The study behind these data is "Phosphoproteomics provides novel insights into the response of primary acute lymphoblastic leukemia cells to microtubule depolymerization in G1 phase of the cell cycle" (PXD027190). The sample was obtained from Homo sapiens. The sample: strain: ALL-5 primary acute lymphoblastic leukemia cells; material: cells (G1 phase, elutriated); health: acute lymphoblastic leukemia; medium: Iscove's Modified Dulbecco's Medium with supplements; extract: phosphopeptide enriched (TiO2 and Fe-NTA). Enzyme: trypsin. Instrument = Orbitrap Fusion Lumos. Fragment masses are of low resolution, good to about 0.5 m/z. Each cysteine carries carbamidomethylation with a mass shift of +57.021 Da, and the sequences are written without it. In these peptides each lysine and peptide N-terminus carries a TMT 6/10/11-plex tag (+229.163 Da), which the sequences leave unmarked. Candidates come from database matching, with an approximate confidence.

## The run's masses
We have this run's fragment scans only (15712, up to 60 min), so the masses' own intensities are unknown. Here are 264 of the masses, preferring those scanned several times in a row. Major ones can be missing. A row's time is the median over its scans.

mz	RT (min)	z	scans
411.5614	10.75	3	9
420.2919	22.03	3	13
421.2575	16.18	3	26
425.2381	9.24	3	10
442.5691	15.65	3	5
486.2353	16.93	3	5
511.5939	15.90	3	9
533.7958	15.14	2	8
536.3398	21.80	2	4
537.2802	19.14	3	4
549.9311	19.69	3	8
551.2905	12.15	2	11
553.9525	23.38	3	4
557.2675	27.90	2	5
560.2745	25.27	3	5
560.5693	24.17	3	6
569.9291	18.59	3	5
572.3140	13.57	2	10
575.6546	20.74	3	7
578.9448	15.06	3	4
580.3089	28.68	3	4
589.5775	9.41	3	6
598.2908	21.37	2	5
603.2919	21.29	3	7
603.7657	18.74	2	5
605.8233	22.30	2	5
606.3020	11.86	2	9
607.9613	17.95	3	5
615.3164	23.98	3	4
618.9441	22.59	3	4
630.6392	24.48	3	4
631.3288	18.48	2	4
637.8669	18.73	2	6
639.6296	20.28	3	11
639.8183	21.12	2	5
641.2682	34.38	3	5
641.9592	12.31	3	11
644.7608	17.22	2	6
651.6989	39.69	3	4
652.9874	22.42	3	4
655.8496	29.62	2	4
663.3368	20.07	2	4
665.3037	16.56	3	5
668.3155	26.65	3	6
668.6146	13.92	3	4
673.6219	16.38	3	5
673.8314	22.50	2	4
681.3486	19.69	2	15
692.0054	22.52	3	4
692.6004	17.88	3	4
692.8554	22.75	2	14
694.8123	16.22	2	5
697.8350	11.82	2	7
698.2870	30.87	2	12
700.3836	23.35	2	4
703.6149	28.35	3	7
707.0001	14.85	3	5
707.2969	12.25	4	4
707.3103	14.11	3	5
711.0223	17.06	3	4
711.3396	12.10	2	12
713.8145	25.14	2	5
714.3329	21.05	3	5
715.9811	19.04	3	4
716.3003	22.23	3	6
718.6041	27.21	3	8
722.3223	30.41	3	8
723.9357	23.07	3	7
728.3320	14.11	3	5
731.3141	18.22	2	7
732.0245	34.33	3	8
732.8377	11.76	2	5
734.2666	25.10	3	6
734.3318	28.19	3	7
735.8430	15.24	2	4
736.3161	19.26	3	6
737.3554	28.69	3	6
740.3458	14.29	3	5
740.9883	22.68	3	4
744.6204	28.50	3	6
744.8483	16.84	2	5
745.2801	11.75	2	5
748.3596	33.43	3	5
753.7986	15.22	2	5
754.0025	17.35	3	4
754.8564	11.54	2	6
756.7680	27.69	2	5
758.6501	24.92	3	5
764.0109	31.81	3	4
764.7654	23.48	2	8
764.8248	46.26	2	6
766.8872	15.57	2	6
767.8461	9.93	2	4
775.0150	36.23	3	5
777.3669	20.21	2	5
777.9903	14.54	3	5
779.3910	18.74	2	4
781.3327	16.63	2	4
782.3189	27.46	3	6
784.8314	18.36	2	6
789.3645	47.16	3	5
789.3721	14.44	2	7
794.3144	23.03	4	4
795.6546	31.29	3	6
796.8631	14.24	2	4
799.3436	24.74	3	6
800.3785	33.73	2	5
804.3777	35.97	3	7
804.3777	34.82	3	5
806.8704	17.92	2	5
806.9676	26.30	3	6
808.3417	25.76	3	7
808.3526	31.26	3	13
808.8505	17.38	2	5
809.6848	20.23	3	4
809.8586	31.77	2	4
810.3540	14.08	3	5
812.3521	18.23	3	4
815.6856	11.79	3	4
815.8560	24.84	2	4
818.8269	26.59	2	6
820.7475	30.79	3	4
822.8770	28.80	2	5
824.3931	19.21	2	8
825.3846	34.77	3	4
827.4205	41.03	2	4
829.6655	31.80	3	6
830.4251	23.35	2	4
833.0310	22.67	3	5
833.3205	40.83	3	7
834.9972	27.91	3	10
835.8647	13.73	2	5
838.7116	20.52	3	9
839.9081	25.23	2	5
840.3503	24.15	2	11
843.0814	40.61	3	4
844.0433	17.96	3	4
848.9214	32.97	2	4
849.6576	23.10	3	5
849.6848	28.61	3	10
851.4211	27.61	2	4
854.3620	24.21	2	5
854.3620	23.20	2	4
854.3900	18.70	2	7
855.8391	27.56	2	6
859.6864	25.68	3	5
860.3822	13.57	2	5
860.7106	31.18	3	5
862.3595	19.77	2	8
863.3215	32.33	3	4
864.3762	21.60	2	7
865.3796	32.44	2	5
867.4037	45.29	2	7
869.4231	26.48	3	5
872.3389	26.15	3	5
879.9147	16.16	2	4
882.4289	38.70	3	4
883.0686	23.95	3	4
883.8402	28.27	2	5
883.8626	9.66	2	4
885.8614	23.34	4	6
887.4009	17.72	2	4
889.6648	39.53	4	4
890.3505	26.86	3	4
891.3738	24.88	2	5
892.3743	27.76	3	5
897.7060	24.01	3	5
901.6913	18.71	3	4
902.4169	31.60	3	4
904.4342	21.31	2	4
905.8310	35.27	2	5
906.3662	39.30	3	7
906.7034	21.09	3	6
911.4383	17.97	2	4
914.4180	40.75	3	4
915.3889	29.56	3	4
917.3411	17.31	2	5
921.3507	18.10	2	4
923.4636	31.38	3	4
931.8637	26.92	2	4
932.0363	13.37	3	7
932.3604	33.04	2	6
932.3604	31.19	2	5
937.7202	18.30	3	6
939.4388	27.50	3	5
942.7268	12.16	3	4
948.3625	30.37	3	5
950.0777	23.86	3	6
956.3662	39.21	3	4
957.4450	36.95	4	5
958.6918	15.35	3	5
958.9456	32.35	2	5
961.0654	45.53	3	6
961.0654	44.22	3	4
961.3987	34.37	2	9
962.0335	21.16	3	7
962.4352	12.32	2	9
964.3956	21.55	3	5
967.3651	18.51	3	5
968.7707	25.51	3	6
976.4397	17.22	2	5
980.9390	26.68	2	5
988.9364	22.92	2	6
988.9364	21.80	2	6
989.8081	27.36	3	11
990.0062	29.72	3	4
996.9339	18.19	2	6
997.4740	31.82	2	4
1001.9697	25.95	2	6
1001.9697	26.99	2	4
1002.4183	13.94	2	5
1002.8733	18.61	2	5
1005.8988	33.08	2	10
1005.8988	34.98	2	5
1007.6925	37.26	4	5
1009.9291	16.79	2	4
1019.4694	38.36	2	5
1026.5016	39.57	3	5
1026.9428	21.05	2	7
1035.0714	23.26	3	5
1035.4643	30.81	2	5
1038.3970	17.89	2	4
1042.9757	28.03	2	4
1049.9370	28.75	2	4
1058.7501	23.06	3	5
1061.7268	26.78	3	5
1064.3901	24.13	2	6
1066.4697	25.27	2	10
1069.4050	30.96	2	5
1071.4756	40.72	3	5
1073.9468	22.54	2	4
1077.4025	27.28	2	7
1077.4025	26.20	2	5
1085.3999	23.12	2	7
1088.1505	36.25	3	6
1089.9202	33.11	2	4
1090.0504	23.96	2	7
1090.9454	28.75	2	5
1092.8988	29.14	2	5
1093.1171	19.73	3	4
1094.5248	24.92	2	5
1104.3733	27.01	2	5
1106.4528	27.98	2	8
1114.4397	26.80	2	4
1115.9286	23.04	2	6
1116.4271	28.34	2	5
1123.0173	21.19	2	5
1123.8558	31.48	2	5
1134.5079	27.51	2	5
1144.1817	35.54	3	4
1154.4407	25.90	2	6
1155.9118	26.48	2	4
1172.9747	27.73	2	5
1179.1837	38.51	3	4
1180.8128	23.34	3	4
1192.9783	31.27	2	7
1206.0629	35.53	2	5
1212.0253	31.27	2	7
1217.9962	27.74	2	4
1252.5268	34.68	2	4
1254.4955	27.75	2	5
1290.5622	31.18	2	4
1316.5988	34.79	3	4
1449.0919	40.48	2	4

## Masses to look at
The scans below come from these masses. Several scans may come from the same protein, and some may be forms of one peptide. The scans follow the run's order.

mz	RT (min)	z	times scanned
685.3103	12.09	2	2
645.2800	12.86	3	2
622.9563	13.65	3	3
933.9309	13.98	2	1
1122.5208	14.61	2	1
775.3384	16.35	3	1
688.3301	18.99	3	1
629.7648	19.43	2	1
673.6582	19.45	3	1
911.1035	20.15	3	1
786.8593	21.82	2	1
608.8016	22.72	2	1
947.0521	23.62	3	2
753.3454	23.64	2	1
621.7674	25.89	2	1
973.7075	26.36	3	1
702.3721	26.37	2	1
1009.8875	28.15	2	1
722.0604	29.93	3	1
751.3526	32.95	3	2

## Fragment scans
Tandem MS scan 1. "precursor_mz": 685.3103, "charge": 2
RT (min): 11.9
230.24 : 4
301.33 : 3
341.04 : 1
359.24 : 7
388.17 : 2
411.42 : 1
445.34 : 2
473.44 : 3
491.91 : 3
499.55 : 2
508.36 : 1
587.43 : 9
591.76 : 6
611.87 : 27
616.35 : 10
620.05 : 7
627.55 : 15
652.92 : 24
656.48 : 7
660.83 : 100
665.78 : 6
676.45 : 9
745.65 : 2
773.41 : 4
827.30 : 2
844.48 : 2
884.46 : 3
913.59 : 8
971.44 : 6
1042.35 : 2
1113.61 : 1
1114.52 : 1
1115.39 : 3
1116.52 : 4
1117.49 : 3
Assigned peaks: 359.24: y3, 491.91: y9++, 301.33: b1, 388.17: b2, 445.34: b3, 773.41: b6, 844.48: b7, 827.30: y8-H3PO4, 884.46: y9-H3PO4, 971.44: y10-H3PO4, 913.59: b8-H3PO4, 676.45: p-H2O++
ID: ASGPACAS(ph)PSR 0.90

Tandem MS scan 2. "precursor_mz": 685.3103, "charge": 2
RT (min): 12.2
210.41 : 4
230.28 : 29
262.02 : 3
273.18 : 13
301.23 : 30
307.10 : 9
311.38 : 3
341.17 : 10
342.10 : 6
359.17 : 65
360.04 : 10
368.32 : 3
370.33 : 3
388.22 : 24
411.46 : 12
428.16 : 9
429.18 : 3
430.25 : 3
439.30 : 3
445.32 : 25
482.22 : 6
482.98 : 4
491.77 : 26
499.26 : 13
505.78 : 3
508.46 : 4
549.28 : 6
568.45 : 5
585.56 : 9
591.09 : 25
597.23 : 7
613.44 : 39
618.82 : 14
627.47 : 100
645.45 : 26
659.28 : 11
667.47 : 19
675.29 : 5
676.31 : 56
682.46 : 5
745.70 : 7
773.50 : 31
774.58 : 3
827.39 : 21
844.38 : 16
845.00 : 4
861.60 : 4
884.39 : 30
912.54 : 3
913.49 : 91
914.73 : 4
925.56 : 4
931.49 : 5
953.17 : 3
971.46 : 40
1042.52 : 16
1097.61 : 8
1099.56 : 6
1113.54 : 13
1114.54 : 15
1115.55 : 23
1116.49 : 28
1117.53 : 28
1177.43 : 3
The same precursor as scan 1 and at about the same time. Recurring here: that scan's b1, b2, b3, b6, b7, y3 and y9++.
Assigned peaks: 262.02: y2, 359.17: y3, 597.23: y5, 925.56: y8, 491.77: y9++, 301.23: b1, 388.22: b2, 445.32: b3, 613.44: b5, 773.50: b6, 844.38: b7, 341.17: y3-H2O, 428.16: y4-H3PO4, 499.26: y5-H3PO4, 659.28: y6-H3PO4, 827.39: y8-H3PO4, 884.39: y9-H3PO4, 971.46: y10-H3PO4, 370.33: b2-H2O, 913.49: b8-H3PO4, 1097.61: b10-H3PO4, 1177.43: b10-H2O, 273.18: a1, 676.31: p-H2O++, 360.04: y3 iso1, 429.18: y4-H3PO4 iso1, 774.58: b6 iso1
ID: ASGPACAS(ph)PSR 0.80 or ASGPACASPS(ph)R 0.20
Localization is not certain.

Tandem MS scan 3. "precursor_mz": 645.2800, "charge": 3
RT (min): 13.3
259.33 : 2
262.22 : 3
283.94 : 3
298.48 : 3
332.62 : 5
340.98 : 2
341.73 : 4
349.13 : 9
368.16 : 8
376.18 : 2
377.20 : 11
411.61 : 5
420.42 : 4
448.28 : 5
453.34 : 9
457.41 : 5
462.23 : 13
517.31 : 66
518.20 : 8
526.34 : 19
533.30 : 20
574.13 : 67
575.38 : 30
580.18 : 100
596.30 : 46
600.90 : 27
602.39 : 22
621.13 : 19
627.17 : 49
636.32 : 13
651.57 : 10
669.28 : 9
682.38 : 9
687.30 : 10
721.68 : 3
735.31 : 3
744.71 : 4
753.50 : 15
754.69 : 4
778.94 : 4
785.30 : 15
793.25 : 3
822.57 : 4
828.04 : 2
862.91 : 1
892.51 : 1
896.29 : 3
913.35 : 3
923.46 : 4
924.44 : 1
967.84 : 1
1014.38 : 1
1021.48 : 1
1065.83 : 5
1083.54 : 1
Assigned peaks: 262.22: y2, 349.13: y3, 517.31: y5, 259.33: y5++, 785.30: y7, 913.35: y8, 457.41: y8++, 1014.38: y9, 627.17: y11++, 682.38: b4, 341.73: b4++, 753.50: b5, 377.20: b5++, 1021.48: b7, 793.25: b12++, 687.30: y7-H3PO4, 448.28: y8-H2O++, 1083.54: y10-H3PO4, 822.57: b6-H3PO4, 411.61: b6-H3PO4++, 923.46: b7-H3PO4, 462.23: b7-H3PO4++, 526.34: b8-H3PO4++, 828.04: b13-H2O++, 518.20: y5 iso1, 754.69: b5 iso1, 924.44: b7-H3PO4 iso1
ID: HEVSAS(ph)TQST(ph)PASSR 0.75 or HEVSAS(ph)TQS(ph)TPASSR 0.15 or HEVS(ph)ASTQST(ph)PASSR 0.05
Localization is not certain.

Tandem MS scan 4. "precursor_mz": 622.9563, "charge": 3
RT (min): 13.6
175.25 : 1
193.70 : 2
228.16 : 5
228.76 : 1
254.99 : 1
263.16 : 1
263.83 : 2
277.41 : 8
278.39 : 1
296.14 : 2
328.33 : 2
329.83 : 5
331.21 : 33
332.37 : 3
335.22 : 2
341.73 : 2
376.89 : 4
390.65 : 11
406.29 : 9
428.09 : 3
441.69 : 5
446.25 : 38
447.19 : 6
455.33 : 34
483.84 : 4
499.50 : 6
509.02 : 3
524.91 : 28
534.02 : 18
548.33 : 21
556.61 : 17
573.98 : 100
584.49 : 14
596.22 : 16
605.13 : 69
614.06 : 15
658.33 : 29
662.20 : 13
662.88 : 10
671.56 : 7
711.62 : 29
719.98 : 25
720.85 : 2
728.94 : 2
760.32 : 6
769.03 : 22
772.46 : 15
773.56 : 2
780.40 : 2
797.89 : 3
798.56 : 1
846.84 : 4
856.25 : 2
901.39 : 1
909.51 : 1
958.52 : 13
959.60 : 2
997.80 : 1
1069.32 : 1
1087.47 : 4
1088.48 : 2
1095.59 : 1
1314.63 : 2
Assigned peaks: 331.21: y3, 446.25: y4, 658.33: y6, 329.83: y6++, 772.46: y7, 901.39: y8, 958.52: y9, 1087.47: y10, 1314.63: y12, 193.70: b1++, 780.40: b4, 390.65: b4++, 483.84: b6++, 1095.59: b7, 548.33: b7++, 711.62: b10++, 769.03: b11++, 846.84: b13++, 228.16: b2-H3PO4++, 341.73: b4-H3PO4++, 406.29: b5-H3PO4++, 499.50: b7-H3PO4++, 556.61: b8-H3PO4++, 596.22: b8-H2O++, 662.20: b10-H3PO4++, 719.98: b11-H3PO4++, 455.33: b2-H3PO4 or b5++, 605.13: b9-H3PO4++ or b8++, 447.19: y4 iso1, 773.56: y7 iso1, 959.60: y9 iso1, 1088.48: y10 iso1
ID: RS(ph)VQEGENPDDGVR 0.99

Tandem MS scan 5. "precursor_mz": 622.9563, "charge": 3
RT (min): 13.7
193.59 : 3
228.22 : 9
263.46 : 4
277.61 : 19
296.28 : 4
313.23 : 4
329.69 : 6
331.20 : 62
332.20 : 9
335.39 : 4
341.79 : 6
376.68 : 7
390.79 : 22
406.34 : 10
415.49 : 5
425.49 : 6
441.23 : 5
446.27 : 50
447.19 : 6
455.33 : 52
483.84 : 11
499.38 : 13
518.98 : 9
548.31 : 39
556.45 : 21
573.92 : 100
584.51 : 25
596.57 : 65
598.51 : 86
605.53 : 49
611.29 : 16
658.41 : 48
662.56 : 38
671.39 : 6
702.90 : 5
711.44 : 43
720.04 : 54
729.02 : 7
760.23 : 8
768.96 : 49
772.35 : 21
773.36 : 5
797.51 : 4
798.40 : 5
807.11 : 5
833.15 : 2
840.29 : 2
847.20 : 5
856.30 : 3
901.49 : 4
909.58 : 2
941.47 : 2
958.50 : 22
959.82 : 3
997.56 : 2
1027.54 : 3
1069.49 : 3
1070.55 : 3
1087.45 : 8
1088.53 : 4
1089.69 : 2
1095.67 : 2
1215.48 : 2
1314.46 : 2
The same precursor as scan 4 and at about the same time. Recurring here: scan 4's y3, y4, y6, y6++, y7, y8, y9 and y10.
Assigned peaks: 331.20: y3, 446.27: y4, 658.41: y6, 329.69: y6++, 772.35: y7, 901.49: y8, 958.50: y9, 1087.45: y10, 1215.48: y11, 193.59: b1++, 390.79: b4++, 909.58: b5, 483.84: b6++, 1095.67: b7, 548.31: b7++, 605.53: b8++, 711.44: b10++, 768.96: b11++, 797.51: b12++, 313.23: y3-H2O, 941.47: y9-NH3, 1069.49: y10-H2O, 228.22: b2-H3PO4++, 341.79: b4-H3PO4++, 406.34: b5-H3PO4++, 997.56: b7-H3PO4, 499.38: b7-H3PO4++, 556.45: b8-H3PO4++, 596.57: b8-H2O++, 662.56: b10-H3PO4++, 720.04: b11-H3PO4++, 277.61: b3-H3PO4++ or b2++, 455.33: b2-H3PO4 or b5++, 447.19: y4 iso1, 773.36: y7 iso1, 1088.53: y10 iso1
ID: RS(ph)VQEGENPDDGVR 0.99

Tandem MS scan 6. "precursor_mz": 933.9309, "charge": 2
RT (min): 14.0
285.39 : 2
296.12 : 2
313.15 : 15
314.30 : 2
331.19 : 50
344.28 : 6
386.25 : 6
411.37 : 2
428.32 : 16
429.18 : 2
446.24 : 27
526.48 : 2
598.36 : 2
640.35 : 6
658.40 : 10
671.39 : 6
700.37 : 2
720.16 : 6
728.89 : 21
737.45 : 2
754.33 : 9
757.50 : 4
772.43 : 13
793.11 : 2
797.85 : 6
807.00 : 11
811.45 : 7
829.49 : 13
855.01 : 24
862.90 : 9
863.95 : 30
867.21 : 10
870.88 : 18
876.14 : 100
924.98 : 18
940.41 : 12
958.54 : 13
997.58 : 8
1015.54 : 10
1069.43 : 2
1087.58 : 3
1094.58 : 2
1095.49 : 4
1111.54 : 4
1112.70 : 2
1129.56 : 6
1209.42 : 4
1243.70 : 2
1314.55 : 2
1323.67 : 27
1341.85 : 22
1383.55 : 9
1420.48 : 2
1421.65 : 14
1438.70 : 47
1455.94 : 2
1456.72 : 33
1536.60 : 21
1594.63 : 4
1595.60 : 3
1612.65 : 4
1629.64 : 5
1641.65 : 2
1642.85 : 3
The same neutral mass as scan 4, at another charge and at about the same time. Shared peaks include scan 4's b7, y3, y4, y6, y7, y9, y10 and y12.
Assigned peaks: 331.19: y3, 446.24: y4, 658.40: y6, 772.43: y7, 958.54: y9, 1087.58: y10, 1314.55: y12, 386.25: b1, 1095.49: b7, 1209.42: b8, 1421.65: b10, 1536.60: b11, 313.15: y3-H2O, 428.32: y4-H2O, 640.35: y6-H2O, 754.33: y7-H2O, 940.41: y9-H2O, 1069.43: y10-H2O, 1383.55: y13-H3PO4, 811.45: b5-H3PO4, 997.58: b7-H3PO4, 1111.54: b8-H3PO4, 1323.67: b10-H3PO4, 1438.70: b11-H3PO4, 720.16: b11-H3PO4++, 924.98: p-H2O++, 1112.70: b8-H3PO4 iso1
ID: RS(ph)VQEGENPDDGVR 0.99

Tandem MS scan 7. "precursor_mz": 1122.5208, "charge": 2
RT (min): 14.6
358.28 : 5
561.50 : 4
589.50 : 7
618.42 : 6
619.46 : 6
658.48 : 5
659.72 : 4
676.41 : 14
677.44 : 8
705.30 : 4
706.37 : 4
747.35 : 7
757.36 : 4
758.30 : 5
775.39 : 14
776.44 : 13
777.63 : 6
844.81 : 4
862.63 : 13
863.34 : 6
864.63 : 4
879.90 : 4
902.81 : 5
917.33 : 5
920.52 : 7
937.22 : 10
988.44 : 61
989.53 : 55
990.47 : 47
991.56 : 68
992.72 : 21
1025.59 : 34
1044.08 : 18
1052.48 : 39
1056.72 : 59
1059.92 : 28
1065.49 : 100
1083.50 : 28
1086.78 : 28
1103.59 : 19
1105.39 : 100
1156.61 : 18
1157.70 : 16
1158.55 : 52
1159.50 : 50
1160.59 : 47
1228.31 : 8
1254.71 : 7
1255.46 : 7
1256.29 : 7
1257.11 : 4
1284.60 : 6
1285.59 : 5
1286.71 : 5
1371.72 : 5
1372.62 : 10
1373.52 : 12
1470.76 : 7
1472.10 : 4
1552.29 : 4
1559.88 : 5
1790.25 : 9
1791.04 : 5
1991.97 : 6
Assigned peaks: 618.42: y6, 705.30: y7, 990.47: y10, 1158.55: y12, 358.28: b1, 589.50: b4, 676.41: b5, 775.39: b6, 862.63: b7, 1254.71: b11, 1284.60: y14-H3PO4, 1371.72: y15-H3PO4, 1470.76: y16-H3PO4, 658.48: b5-H2O, 757.36: b6-H2O, 758.30: b6-NH3, 988.44: b9-H3PO4, 1156.61: b11-H3PO4, 747.35: a6, 677.44: b5 iso1, 1157.70: b11-H3PO4 iso1, 1285.59: y14-H3PO4 iso1
ID: QGSSSVSGS(ph)PAPSTSGTSTPR 0.85 or QGSSSVS(ph)GSPAPSTSGTSTPR 0.10
Localization is not certain.

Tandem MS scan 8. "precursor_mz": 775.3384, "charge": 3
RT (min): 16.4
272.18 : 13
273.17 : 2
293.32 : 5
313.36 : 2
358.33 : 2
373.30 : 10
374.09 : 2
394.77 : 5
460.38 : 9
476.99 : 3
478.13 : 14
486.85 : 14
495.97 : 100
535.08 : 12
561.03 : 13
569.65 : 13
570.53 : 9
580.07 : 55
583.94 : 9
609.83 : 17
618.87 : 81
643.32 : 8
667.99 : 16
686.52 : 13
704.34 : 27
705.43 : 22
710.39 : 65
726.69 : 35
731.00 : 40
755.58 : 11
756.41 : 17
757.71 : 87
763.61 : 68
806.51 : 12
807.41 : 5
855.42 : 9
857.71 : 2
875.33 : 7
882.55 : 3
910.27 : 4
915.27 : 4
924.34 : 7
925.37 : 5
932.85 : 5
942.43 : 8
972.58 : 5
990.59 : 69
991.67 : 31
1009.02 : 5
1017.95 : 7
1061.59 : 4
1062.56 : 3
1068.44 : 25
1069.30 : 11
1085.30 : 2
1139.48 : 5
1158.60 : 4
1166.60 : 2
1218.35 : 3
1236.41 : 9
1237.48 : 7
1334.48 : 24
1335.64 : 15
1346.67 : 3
Assigned peaks: 272.18: y2, 373.30: y3, 460.38: y4, 806.51: y8, 990.59: y10, 495.97: y10++, 1061.59: y11, 1158.60: y12, 580.07: y12++, 358.33: b1, 756.41: b5, 855.42: b6, 942.43: b7, 1166.60: b9, 1334.48: b11, 667.99: b11++, 882.55: b16++, 932.85: b17++, 972.58: y10-H2O, 486.85: y10-H2O++, 686.52: y15-H3PO4++, 1068.44: b9-H3PO4, 618.87: b11-H3PO4++, 1017.95: b19-H2O++, 807.41: y8 iso1, 991.67: y10 iso1, 1062.56: y11 iso1, 1069.30: b9-H3PO4 iso1, 1335.64: b11 iso1
ID: QGS(ph)SSVSGS(ph)PAPSTSGTSTPR 0.45 or QGSS(ph)SVSGS(ph)PAPSTSGTSTPR 0.30 or QGSSS(ph)VSGS(ph)PAPSTSGTSTPR 0.15 or QGS(ph)SSVS(ph)GSPAPSTSGTSTPR 0.05
Localization is not certain.

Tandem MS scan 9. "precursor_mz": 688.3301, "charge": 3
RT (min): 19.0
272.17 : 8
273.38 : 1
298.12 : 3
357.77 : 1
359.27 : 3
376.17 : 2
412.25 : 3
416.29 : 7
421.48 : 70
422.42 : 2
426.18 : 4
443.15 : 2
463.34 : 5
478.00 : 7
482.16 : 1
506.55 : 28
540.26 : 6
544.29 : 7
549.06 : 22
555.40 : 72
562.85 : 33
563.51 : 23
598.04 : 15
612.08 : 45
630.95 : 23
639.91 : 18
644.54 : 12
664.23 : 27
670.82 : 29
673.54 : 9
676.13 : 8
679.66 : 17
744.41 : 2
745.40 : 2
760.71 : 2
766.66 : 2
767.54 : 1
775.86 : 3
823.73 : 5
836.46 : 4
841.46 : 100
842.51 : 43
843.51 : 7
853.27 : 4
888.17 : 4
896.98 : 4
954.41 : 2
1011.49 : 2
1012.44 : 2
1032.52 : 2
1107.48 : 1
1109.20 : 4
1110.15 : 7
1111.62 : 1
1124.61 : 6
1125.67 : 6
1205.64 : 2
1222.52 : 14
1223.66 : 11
Assigned peaks: 272.17: y2, 359.27: y3, 673.54: y6, 744.41: y7, 841.46: y8, 421.48: y8++, 1125.67: y11, 563.51: y11++, 555.40: b8++, 1222.52: b9, 612.08: b9++, 412.25: y8-H2O++, 1124.61: b9-H3PO4, 562.85: b9-H3PO4++, 506.55: y10++ or b8-H3PO4++, 842.51: y8 iso1, 1223.66: b9 iso1
ID: GEQVS(ph)QNGLPAEQGSPR 0.99

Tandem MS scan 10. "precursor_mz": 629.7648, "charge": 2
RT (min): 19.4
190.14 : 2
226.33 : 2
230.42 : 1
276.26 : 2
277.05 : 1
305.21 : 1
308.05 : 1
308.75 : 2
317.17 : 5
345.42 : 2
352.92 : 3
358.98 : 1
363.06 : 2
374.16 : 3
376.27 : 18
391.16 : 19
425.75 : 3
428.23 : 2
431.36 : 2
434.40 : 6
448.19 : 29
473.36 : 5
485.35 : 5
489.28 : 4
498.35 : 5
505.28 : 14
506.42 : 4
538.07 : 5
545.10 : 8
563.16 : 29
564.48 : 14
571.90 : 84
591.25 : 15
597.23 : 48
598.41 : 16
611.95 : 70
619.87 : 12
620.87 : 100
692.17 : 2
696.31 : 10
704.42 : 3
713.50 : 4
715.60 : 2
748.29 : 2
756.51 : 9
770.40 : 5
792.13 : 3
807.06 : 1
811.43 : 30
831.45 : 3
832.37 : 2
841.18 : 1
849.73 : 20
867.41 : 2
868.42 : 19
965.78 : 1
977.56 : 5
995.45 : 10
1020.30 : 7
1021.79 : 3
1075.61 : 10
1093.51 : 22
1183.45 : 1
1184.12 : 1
Assigned peaks: 391.16: y3, 448.19: y4, 563.16: y5, 696.31: b4, 811.43: b5, 868.42: b6, 1093.51: b8, 485.35: b3-H3PO4, 713.50: b5-H3PO4, 770.40: b6-H3PO4, 867.41: b7-H3PO4, 995.45: b8-H3PO4, 1075.61: b8-H2O, 317.17: a1, 620.87: p-H2O++
ID: DGT(ph)LDGPQM(ox) 0.99

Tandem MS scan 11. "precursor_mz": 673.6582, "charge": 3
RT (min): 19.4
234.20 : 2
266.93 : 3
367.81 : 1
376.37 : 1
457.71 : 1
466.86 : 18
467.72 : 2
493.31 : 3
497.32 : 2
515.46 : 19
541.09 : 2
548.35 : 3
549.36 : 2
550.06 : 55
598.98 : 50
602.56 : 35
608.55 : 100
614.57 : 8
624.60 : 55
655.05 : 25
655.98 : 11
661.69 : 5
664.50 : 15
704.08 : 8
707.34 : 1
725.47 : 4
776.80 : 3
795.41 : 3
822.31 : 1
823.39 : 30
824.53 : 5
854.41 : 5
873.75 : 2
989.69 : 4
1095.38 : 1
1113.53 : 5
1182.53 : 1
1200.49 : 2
Assigned peaks: 376.37: y1, 266.93: y2++, 466.86: y6++, 598.98: y8++, 704.08: y10++, 823.39: b5, 655.05: y10-H3PO4++, 725.47: b5-H3PO4, 795.41: a5, 515.46: y2-NH3 or b3-H3PO4, 550.06: y7++ or y8-H3PO4++, 824.53: b5 iso1
ID: ESS(ph)PIPS(ph)PTSDRK 0.70 or ES(ph)SPIPS(ph)PTSDRK 0.20
Localization is not certain.

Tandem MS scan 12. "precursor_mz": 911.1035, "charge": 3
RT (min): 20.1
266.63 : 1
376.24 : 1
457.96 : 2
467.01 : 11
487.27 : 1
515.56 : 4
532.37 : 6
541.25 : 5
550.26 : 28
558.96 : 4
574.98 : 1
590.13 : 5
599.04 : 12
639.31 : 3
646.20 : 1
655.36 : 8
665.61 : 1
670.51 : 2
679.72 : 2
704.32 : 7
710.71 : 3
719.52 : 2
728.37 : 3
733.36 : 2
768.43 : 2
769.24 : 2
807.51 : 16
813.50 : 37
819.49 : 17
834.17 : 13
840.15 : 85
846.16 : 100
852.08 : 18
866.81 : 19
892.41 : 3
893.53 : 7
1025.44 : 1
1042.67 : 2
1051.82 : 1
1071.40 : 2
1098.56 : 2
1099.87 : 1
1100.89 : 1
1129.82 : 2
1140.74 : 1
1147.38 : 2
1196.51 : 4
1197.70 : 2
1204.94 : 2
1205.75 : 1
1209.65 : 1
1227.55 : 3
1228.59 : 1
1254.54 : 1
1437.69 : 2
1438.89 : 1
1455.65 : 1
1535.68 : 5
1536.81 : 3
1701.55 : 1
Assigned peaks: 532.37: y2, 467.01: y6++, 1196.51: y8, 599.04: y8++, 655.36: y9++, 704.32: y10++, 1535.68: b9, 1098.56: y8-H3PO4, 846.16: y13-H3PO4++, 1227.55: b7-H3PO4, 1437.69: b9-H3PO4, 719.52: b9-H3PO4++, 550.26: y7++ or y8-H3PO4++, 1197.70: y8 iso1, 1228.59: b7-H3PO4 iso1, 1536.81: b9 iso1
ID: TSS(ph)KESS(ph)PIPS(ph)PTSDRK 0.25 or TS(ph)SKESS(ph)PIPS(ph)PTSDRK 0.20 or T(ph)SSKESS(ph)PIPS(ph)PTSDRK 0.15 or TSS(ph)KES(ph)SPIPS(ph)PTSDRK 0.10 or other 0.30
Localization is not certain.

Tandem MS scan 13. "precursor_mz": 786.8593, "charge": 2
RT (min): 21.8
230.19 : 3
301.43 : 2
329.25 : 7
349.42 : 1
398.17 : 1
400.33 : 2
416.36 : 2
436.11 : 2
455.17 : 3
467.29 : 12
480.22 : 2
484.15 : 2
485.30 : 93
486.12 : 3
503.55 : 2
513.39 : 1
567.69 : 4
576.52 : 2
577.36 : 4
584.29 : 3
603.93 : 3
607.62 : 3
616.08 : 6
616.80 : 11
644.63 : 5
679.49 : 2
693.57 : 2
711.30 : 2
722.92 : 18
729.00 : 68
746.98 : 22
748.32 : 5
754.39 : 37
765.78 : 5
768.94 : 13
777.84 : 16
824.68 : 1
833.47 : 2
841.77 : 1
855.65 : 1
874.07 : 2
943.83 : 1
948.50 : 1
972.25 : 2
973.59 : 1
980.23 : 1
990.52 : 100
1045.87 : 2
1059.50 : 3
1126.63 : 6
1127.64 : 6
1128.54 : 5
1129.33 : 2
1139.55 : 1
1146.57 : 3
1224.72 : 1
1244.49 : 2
Assigned peaks: 990.52: y9, 329.25: b1, 416.36: b2, 1059.50: y10-H3PO4, 1146.57: y11-H3PO4, 485.30: b3-H3PO4, 679.49: b5-H3PO4, 1126.63: b9-H3PO4, 301.43: a1, 777.84: p-H2O++, 486.12: b3-H3PO4 iso1
ID: VSS(ph)PPNAMMSSR 0.98

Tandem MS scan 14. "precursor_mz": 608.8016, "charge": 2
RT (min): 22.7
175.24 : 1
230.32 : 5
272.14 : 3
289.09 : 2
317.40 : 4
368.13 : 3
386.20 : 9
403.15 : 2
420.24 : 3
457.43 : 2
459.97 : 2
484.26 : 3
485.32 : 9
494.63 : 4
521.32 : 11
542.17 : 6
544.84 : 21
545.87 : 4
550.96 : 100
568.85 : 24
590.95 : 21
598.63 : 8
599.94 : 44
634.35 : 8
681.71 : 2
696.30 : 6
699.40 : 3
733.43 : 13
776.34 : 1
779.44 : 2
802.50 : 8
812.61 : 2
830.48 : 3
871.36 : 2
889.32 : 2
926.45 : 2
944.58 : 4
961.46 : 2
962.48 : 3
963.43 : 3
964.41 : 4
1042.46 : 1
Assigned peaks: 175.24: y1, 420.24: y3, 521.32: y4, 634.35: y5, 733.43: y6, 484.26: b2, 696.30: b4, 1042.46: b7, 272.14: y2-NH3, 403.15: y3-NH3, 802.50: y7-H3PO4, 386.20: b2-H3PO4, 485.32: b3-H3PO4, 699.40: b5-H3PO4, 779.44: b5-H2O, 830.48: b6-H3PO4, 944.58: b7-H3PO4, 599.94: p-H2O++
ID: SS(ph)VLTMNR 0.95

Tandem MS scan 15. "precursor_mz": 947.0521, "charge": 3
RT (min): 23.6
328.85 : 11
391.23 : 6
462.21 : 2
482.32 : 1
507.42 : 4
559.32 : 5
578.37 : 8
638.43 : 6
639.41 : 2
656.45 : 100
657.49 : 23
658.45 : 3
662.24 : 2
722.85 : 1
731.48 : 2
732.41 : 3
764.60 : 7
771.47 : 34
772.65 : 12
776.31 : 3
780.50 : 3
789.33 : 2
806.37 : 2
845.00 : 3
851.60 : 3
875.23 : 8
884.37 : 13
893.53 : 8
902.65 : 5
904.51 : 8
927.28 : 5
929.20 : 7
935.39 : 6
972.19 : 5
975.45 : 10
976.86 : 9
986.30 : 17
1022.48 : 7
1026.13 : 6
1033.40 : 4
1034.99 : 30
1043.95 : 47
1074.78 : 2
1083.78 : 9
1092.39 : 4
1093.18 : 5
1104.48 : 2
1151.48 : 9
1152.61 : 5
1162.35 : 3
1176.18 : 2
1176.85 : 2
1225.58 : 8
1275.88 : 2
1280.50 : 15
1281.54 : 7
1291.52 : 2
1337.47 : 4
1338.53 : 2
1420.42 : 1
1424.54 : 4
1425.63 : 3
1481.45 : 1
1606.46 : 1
Assigned peaks: 391.23: y3, 559.32: y5, 656.45: y6, 328.85: y6++, 771.47: y7, 975.45: y9, 780.50: y15++, 845.00: y16++, 507.42: b2, 578.37: b3, 764.60: b5, 893.53: b6, 1022.48: b7, 1151.48: b8, 1280.50: b9, 1337.47: b10, 1424.54: b11, 1034.99: b17++, 638.43: y6-H2O, 732.41: b12-H2O++, 986.30: b17-H3PO4++, 1026.13: b17-H2O++, 1083.78: b18-H2O++, 657.49: y6 iso1, 772.65: y7 iso1, 1152.61: b8 iso1, 1281.54: b9 iso1, 1338.53: b10 iso1, 1425.63: b11 iso1
ID: NYAGEEEEEGSGS(ph)SEGFDPPATDR 0.50 or NYAGEEEEEGSGSS(ph)EGFDPPATDR 0.35 or NYAGEEEEEGS(ph)GSSEGFDPPATDR 0.10
Localization is not certain.

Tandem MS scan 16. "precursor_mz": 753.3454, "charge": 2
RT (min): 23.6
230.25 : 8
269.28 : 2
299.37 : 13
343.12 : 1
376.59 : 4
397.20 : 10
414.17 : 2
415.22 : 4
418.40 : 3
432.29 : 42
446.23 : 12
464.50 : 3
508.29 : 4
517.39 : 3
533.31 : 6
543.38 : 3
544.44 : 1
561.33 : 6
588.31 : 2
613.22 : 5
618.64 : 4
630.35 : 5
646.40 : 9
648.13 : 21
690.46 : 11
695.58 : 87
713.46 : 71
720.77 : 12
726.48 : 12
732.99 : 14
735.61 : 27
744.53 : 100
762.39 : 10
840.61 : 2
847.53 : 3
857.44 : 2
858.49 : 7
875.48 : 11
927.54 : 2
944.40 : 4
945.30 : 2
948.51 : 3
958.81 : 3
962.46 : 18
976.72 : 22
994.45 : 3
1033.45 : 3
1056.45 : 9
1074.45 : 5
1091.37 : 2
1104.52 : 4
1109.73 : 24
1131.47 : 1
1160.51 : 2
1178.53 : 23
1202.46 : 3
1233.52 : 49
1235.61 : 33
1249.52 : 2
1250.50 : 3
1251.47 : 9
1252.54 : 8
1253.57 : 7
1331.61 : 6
Assigned peaks: 432.29: y4, 561.33: y5, 762.39: y7, 875.48: y8, 962.46: y9, 1109.73: y10, 397.20: b1, 1074.45: b7, 1131.47: b8, 1202.46: b9, 1331.61: b10, 415.22: y4-NH3, 543.38: y5-H2O, 630.35: y6-H2O, 857.44: y8-H2O, 944.40: y9-H2O, 446.23: b2-H3PO4, 533.31: b3-H3PO4, 613.22: b3-H2O, 646.40: b4-H3PO4, 726.48: b4-H2O, 847.53: b6-H3PO4, 927.54: b6-H2O, 1056.45: b7-H2O, 1033.45: b8-H3PO4, 1104.52: b9-H3PO4, 1233.52: b10-H3PO4, 744.53: p-H2O++, 945.30: y9-H2O iso1
ID: S(ph)FSLNSEGAER 0.99

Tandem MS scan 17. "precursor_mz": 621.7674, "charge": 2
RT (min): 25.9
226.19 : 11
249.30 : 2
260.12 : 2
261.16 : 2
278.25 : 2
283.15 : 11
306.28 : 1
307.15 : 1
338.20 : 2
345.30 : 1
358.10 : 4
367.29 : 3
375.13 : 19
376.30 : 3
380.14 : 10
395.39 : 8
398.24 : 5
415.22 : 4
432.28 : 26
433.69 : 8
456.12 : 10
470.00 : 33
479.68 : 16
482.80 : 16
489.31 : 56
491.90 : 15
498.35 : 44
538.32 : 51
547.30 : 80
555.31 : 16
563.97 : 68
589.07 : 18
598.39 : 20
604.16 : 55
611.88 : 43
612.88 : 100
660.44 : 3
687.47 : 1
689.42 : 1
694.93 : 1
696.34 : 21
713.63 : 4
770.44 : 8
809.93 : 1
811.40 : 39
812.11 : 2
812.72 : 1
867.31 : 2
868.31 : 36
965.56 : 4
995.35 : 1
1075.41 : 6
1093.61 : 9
Against scan 10, this peptide measures about 15.99 Da lighter. Shared peaks include scan 10's b4, b5, b6 and b8. Moved by the same mass: scan 10's y3 to 375.13, y4 to 432.28, y5 to 547.30.
Assigned peaks: 278.25: y2, 375.13: y3, 432.28: y4, 547.30: y5, 660.44: y6, 696.34: b4, 811.40: b5, 868.31: b6, 965.56: b7, 1093.61: b8, 260.12: y2-H2O, 358.10: y3-NH3, 415.22: y4-NH3, 598.39: b4-H3PO4, 770.44: b6-H3PO4, 1075.41: b8-H2O, 555.31: a3, 612.88: p-H2O++, 376.30: y3 iso1
ID: DGT(ph)LDGPQM 0.99

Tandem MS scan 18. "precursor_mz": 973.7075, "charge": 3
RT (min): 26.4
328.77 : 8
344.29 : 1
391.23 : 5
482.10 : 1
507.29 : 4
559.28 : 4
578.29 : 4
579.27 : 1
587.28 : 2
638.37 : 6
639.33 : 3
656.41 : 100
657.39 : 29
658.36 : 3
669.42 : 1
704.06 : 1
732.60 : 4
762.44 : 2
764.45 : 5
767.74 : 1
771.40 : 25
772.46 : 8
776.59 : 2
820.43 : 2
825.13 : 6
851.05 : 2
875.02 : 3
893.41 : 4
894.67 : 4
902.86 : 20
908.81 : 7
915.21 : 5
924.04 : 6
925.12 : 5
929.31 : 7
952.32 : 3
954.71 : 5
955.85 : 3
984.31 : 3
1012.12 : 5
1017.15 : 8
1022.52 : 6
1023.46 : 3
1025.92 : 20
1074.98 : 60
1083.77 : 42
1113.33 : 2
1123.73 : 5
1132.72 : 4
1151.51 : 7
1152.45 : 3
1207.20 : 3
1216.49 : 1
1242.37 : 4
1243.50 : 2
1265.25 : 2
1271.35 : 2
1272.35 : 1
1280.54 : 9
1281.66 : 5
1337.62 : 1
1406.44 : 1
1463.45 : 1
Assigned peaks: 391.23: y3, 559.28: y5, 656.41: y6, 328.77: y6++, 771.40: y7, 820.43: y15++, 344.29: b1, 507.29: b2, 578.29: b3, 764.45: b5, 893.41: b6, 1022.52: b7, 1151.51: b8, 1280.54: b9, 1337.62: b10, 1074.98: b17++, 638.37: y6-H2O, 924.04: b15-H3PO4++, 952.32: b16-H3PO4++, 1025.92: b17-H3PO4++, 1083.77: b18-H3PO4++, 579.27: b3 iso1, 657.39: y6 iso1, 1023.46: b7 iso1, 1152.45: b8 iso1, 1281.66: b9 iso1
ID: NYAGEEEEEGS(ph)GSS(ph)EGFDPPATDR 0.65 or NYAGEEEEEGSGS(ph)S(ph)EGFDPPATDR 0.20 or NYAGEEEEEGS(ph)GS(ph)SEGFDPPATDR 0.10
Localization is not certain.

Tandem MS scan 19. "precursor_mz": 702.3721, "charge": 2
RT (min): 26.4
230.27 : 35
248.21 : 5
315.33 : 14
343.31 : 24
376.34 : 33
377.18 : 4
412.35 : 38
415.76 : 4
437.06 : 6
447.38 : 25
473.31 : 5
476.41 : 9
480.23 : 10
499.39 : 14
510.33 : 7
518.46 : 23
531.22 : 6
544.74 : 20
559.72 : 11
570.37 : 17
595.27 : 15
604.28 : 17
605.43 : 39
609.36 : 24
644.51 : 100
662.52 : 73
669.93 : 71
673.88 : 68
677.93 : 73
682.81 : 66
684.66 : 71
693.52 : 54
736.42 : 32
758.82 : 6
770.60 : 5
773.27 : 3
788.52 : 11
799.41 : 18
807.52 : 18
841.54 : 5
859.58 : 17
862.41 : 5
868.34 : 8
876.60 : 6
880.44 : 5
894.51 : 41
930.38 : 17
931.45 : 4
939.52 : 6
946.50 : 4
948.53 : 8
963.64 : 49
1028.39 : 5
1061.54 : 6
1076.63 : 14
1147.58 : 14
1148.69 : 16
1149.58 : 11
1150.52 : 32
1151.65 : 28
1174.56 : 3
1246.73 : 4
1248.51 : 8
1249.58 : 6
Assigned peaks: 376.34: y1, 447.38: y2, 518.46: y3, 605.43: y4, 736.42: y5, 807.52: y6, 894.51: y7, 1061.54: y8, 531.22: y8++, 343.31: b1, 510.33: b2, 799.41: b5, 1028.39: b8, 876.60: y7-H2O, 963.64: y8-H3PO4, 412.35: b2-H3PO4, 499.39: b3-H3PO4, 570.37: b4-H3PO4, 788.52: b6-H3PO4, 868.34: b6-H2O, 859.58: b7-H3PO4, 939.52: b7-H2O, 315.33: a1, 693.52: p-H2O++, 377.18: y1 iso1
ID: LS(ph)SAMSAAK 0.98

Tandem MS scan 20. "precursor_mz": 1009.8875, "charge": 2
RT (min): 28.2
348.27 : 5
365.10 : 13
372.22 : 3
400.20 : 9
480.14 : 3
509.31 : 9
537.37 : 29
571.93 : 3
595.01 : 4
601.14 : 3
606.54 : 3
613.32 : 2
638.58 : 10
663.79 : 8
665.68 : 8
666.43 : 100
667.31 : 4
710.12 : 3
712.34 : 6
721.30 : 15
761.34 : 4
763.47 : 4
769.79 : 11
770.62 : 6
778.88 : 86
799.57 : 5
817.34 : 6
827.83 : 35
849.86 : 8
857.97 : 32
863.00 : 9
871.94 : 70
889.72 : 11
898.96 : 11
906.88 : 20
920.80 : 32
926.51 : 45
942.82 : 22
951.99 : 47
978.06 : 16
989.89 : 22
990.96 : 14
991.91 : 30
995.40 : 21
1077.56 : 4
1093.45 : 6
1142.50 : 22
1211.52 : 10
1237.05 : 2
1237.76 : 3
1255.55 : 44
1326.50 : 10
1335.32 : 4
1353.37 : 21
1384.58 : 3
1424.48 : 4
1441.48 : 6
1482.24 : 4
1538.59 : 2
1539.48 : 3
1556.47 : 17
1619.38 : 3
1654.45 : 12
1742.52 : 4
Assigned peaks: 365.10: y2, 480.14: y3, 595.01: y4, 710.12: y5, 1353.37: y10, 1619.38: y12, 400.20: b2, 537.37: b3, 666.43: b4, 763.47: b5, 926.51: b6, 1142.50: b8, 571.93: b8++, 1424.48: b10, 1539.48: b11, 827.83: b12++, 920.80: b13++, 1255.55: y10-H3PO4, 1335.32: y10-H2O, 1384.58: y11-H3PO4, 857.97: y13-H2O++, 1211.52: b9-H3PO4, 606.54: b9-H3PO4++, 1326.50: b10-H3PO4, 663.79: b10-H3PO4++, 1441.48: b11-H3PO4, 721.30: b11-H3PO4++, 778.88: b12-H3PO4++, 871.94: b13-H3PO4++, 372.22: a2, 509.31: a3, 995.40: b7-H2O or y8-H3PO4, 667.31: b4 iso1
ID: GLHEPYSES(ph)DDDWC 0.60 or GLHEPYS(ph)ESDDDWC 0.35
Localization is not certain.

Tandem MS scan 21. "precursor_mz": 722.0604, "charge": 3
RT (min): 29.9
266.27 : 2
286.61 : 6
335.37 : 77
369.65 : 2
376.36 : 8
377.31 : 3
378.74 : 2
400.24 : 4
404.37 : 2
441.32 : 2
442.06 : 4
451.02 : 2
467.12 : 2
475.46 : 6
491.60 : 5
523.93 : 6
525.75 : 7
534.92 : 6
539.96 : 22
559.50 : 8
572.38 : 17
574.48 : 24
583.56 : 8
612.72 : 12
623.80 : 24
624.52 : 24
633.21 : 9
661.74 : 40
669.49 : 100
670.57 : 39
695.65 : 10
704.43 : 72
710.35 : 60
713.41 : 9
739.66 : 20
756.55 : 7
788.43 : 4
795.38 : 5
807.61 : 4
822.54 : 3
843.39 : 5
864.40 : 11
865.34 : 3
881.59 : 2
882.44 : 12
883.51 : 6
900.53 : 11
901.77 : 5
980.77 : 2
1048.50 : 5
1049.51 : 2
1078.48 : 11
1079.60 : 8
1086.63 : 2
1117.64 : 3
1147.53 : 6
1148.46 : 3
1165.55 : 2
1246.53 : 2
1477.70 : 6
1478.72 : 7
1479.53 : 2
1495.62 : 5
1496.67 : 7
Assigned peaks: 376.36: y1, 475.46: y2, 572.38: y3, 669.49: y4, 335.37: y4++, 756.55: y5, 378.74: y5++, 843.39: y6, 900.53: y7, 451.02: y7++, 1086.63: y9, 400.24: b2, 795.38: b5, 882.44: b6, 1078.48: b8, 539.96: b8++, 1165.55: b9, 583.56: b9++, 661.74: b11++, 1495.62: b13, 864.40: b6-H2O, 881.59: b7-H3PO4, 1147.53: b9-H2O, 574.48: b9-H2O++, 623.80: b10-H2O++, 612.72: b11-H3PO4++, 1477.70: b13-H2O, 739.66: b13-H2O++, 633.21: b10++ or y11-H2O++, 377.31: y1 iso1, 670.57: y4 iso1, 865.34: b6-H2O iso1, 883.51: b6 iso1, 1079.60: b8 iso1, 1148.46: b9-H2O iso1
ID: AVS(ph)LDSPVSVGSSPPVK 0.90 or AVSLDS(ph)PVSVGSSPPVK 0.10
Localization is not certain.

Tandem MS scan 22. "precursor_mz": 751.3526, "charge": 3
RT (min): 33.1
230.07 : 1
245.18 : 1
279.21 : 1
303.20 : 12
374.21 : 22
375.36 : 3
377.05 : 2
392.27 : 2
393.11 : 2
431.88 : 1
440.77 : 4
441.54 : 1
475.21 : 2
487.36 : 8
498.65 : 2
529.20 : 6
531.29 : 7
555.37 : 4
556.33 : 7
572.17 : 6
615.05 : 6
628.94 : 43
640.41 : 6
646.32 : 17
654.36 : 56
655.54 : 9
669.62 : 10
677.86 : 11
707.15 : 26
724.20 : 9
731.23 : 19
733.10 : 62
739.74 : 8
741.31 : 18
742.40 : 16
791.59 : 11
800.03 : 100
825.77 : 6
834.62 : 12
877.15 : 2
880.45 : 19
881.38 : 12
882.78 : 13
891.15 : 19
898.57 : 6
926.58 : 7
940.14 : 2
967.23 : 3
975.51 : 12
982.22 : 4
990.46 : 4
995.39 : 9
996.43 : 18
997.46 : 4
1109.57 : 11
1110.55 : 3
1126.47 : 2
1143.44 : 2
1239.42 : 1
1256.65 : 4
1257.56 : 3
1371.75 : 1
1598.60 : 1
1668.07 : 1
Assigned peaks: 303.20: y2, 374.21: y3, 487.36: y4, 654.36: y5, 881.38: y7, 996.43: y8, 1143.44: y9, 572.17: y9++, 531.29: b3, 646.32: b4, 880.45: b6, 440.77: b6++, 995.39: b7, 1109.57: b8, 555.37: b8++, 1256.65: b9, 628.94: b9++, 800.03: b12++, 940.14: b14++, 975.51: b15++, 556.33: y5-H3PO4, 898.57: y8-H3PO4, 834.62: b13-H3PO4++, 891.15: b14-H3PO4++, 926.58: b15-H3PO4++, 990.46: b16-H3PO4++, 375.36: y3 iso1, 655.54: y5 iso1, 997.46: y8 iso1, 1110.55: b8 iso1
ID: TSIDAYDNFDNIS(ph)LAQR 0.99

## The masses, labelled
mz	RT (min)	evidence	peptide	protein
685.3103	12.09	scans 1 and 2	ASGPACAS(ph)PSR	CACNA1A
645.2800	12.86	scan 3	HEVSAS(ph)TQST(ph)PASSR (site uncertain)	SPTBN1
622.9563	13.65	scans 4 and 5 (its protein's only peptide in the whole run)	RS(ph)VQEGENPDDGVR	RBM34 (rests on one peptide)
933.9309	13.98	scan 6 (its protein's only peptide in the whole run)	RS(ph)VQEGENPDDGVR	RBM34 (rests on one peptide)
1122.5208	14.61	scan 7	QGSSSVSGS(ph)PAPSTSGTSTPR (site uncertain)	CACNA1A
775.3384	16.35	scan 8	QGS(ph)SSVSGS(ph)PAPSTSGTSTPR (site uncertain)	CACNA1A
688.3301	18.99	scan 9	GEQVS(ph)QNGLPAEQGSPR	SPTBN1
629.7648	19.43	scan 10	DGT(ph)LDGPQM(ox)	MRI1
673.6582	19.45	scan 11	ESS(ph)PIPS(ph)PTSDRK (site uncertain)	SPTBN1
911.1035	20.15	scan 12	TSS(ph)KESS(ph)PIPS(ph)PTSDRK (only a guess)	SPTBN1, if the peptide is right
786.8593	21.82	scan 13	VSS(ph)PPNAMMSSR	NCOA3
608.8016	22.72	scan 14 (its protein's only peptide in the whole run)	SS(ph)VLTMNR	ORC1 (rests on one peptide)
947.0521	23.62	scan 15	NYAGEEEEEGSGS(ph)SEGFDPPATDR (site uncertain)	YBX3
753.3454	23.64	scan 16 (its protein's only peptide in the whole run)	S(ph)FSLNSEGAER	DPP9 (rests on one peptide)
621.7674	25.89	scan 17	DGT(ph)LDGPQM	MRI1
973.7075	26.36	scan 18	NYAGEEEEEGS(ph)GSS(ph)EGFDPPATDR (site uncertain)	YBX3
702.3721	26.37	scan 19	LS(ph)SAMSAAK	MDH1
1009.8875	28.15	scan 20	GLHEPYSES(ph)DDDWC (site uncertain)	CACNA1A
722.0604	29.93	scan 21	AVS(ph)LDSPVSVGSSPPVK (site uncertain)	NCOA3
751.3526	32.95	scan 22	TSIDAYDNFDNIS(ph)LAQR	CLTC

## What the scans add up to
- Scans 1, 2, 7, 8 and 20: 3 peptides of Voltage-dependent P/Q-type calcium channel subunit alpha-1A (CACNA1A, O00555). These scans cover residues 2260-2280, 2457-2467 and 2493-2506 of its 2506 residues.
- Scans 3, 9 and 11: 3 peptides of Spectrin beta chain, non-erythrocytic 1 (SPTBN1, Q01082). These scans cover residues 2124-2140, 2163-2175 and 2311-2325 of its 2364 residues. Scan 12 may belong here too.
- Scans 13 and 21: 2 peptides of Nuclear receptor coactivator 3 (NCOA3, Q9Y6Q9). These scans cover residues 855-871 and 1328-1339 of its 1424 residues.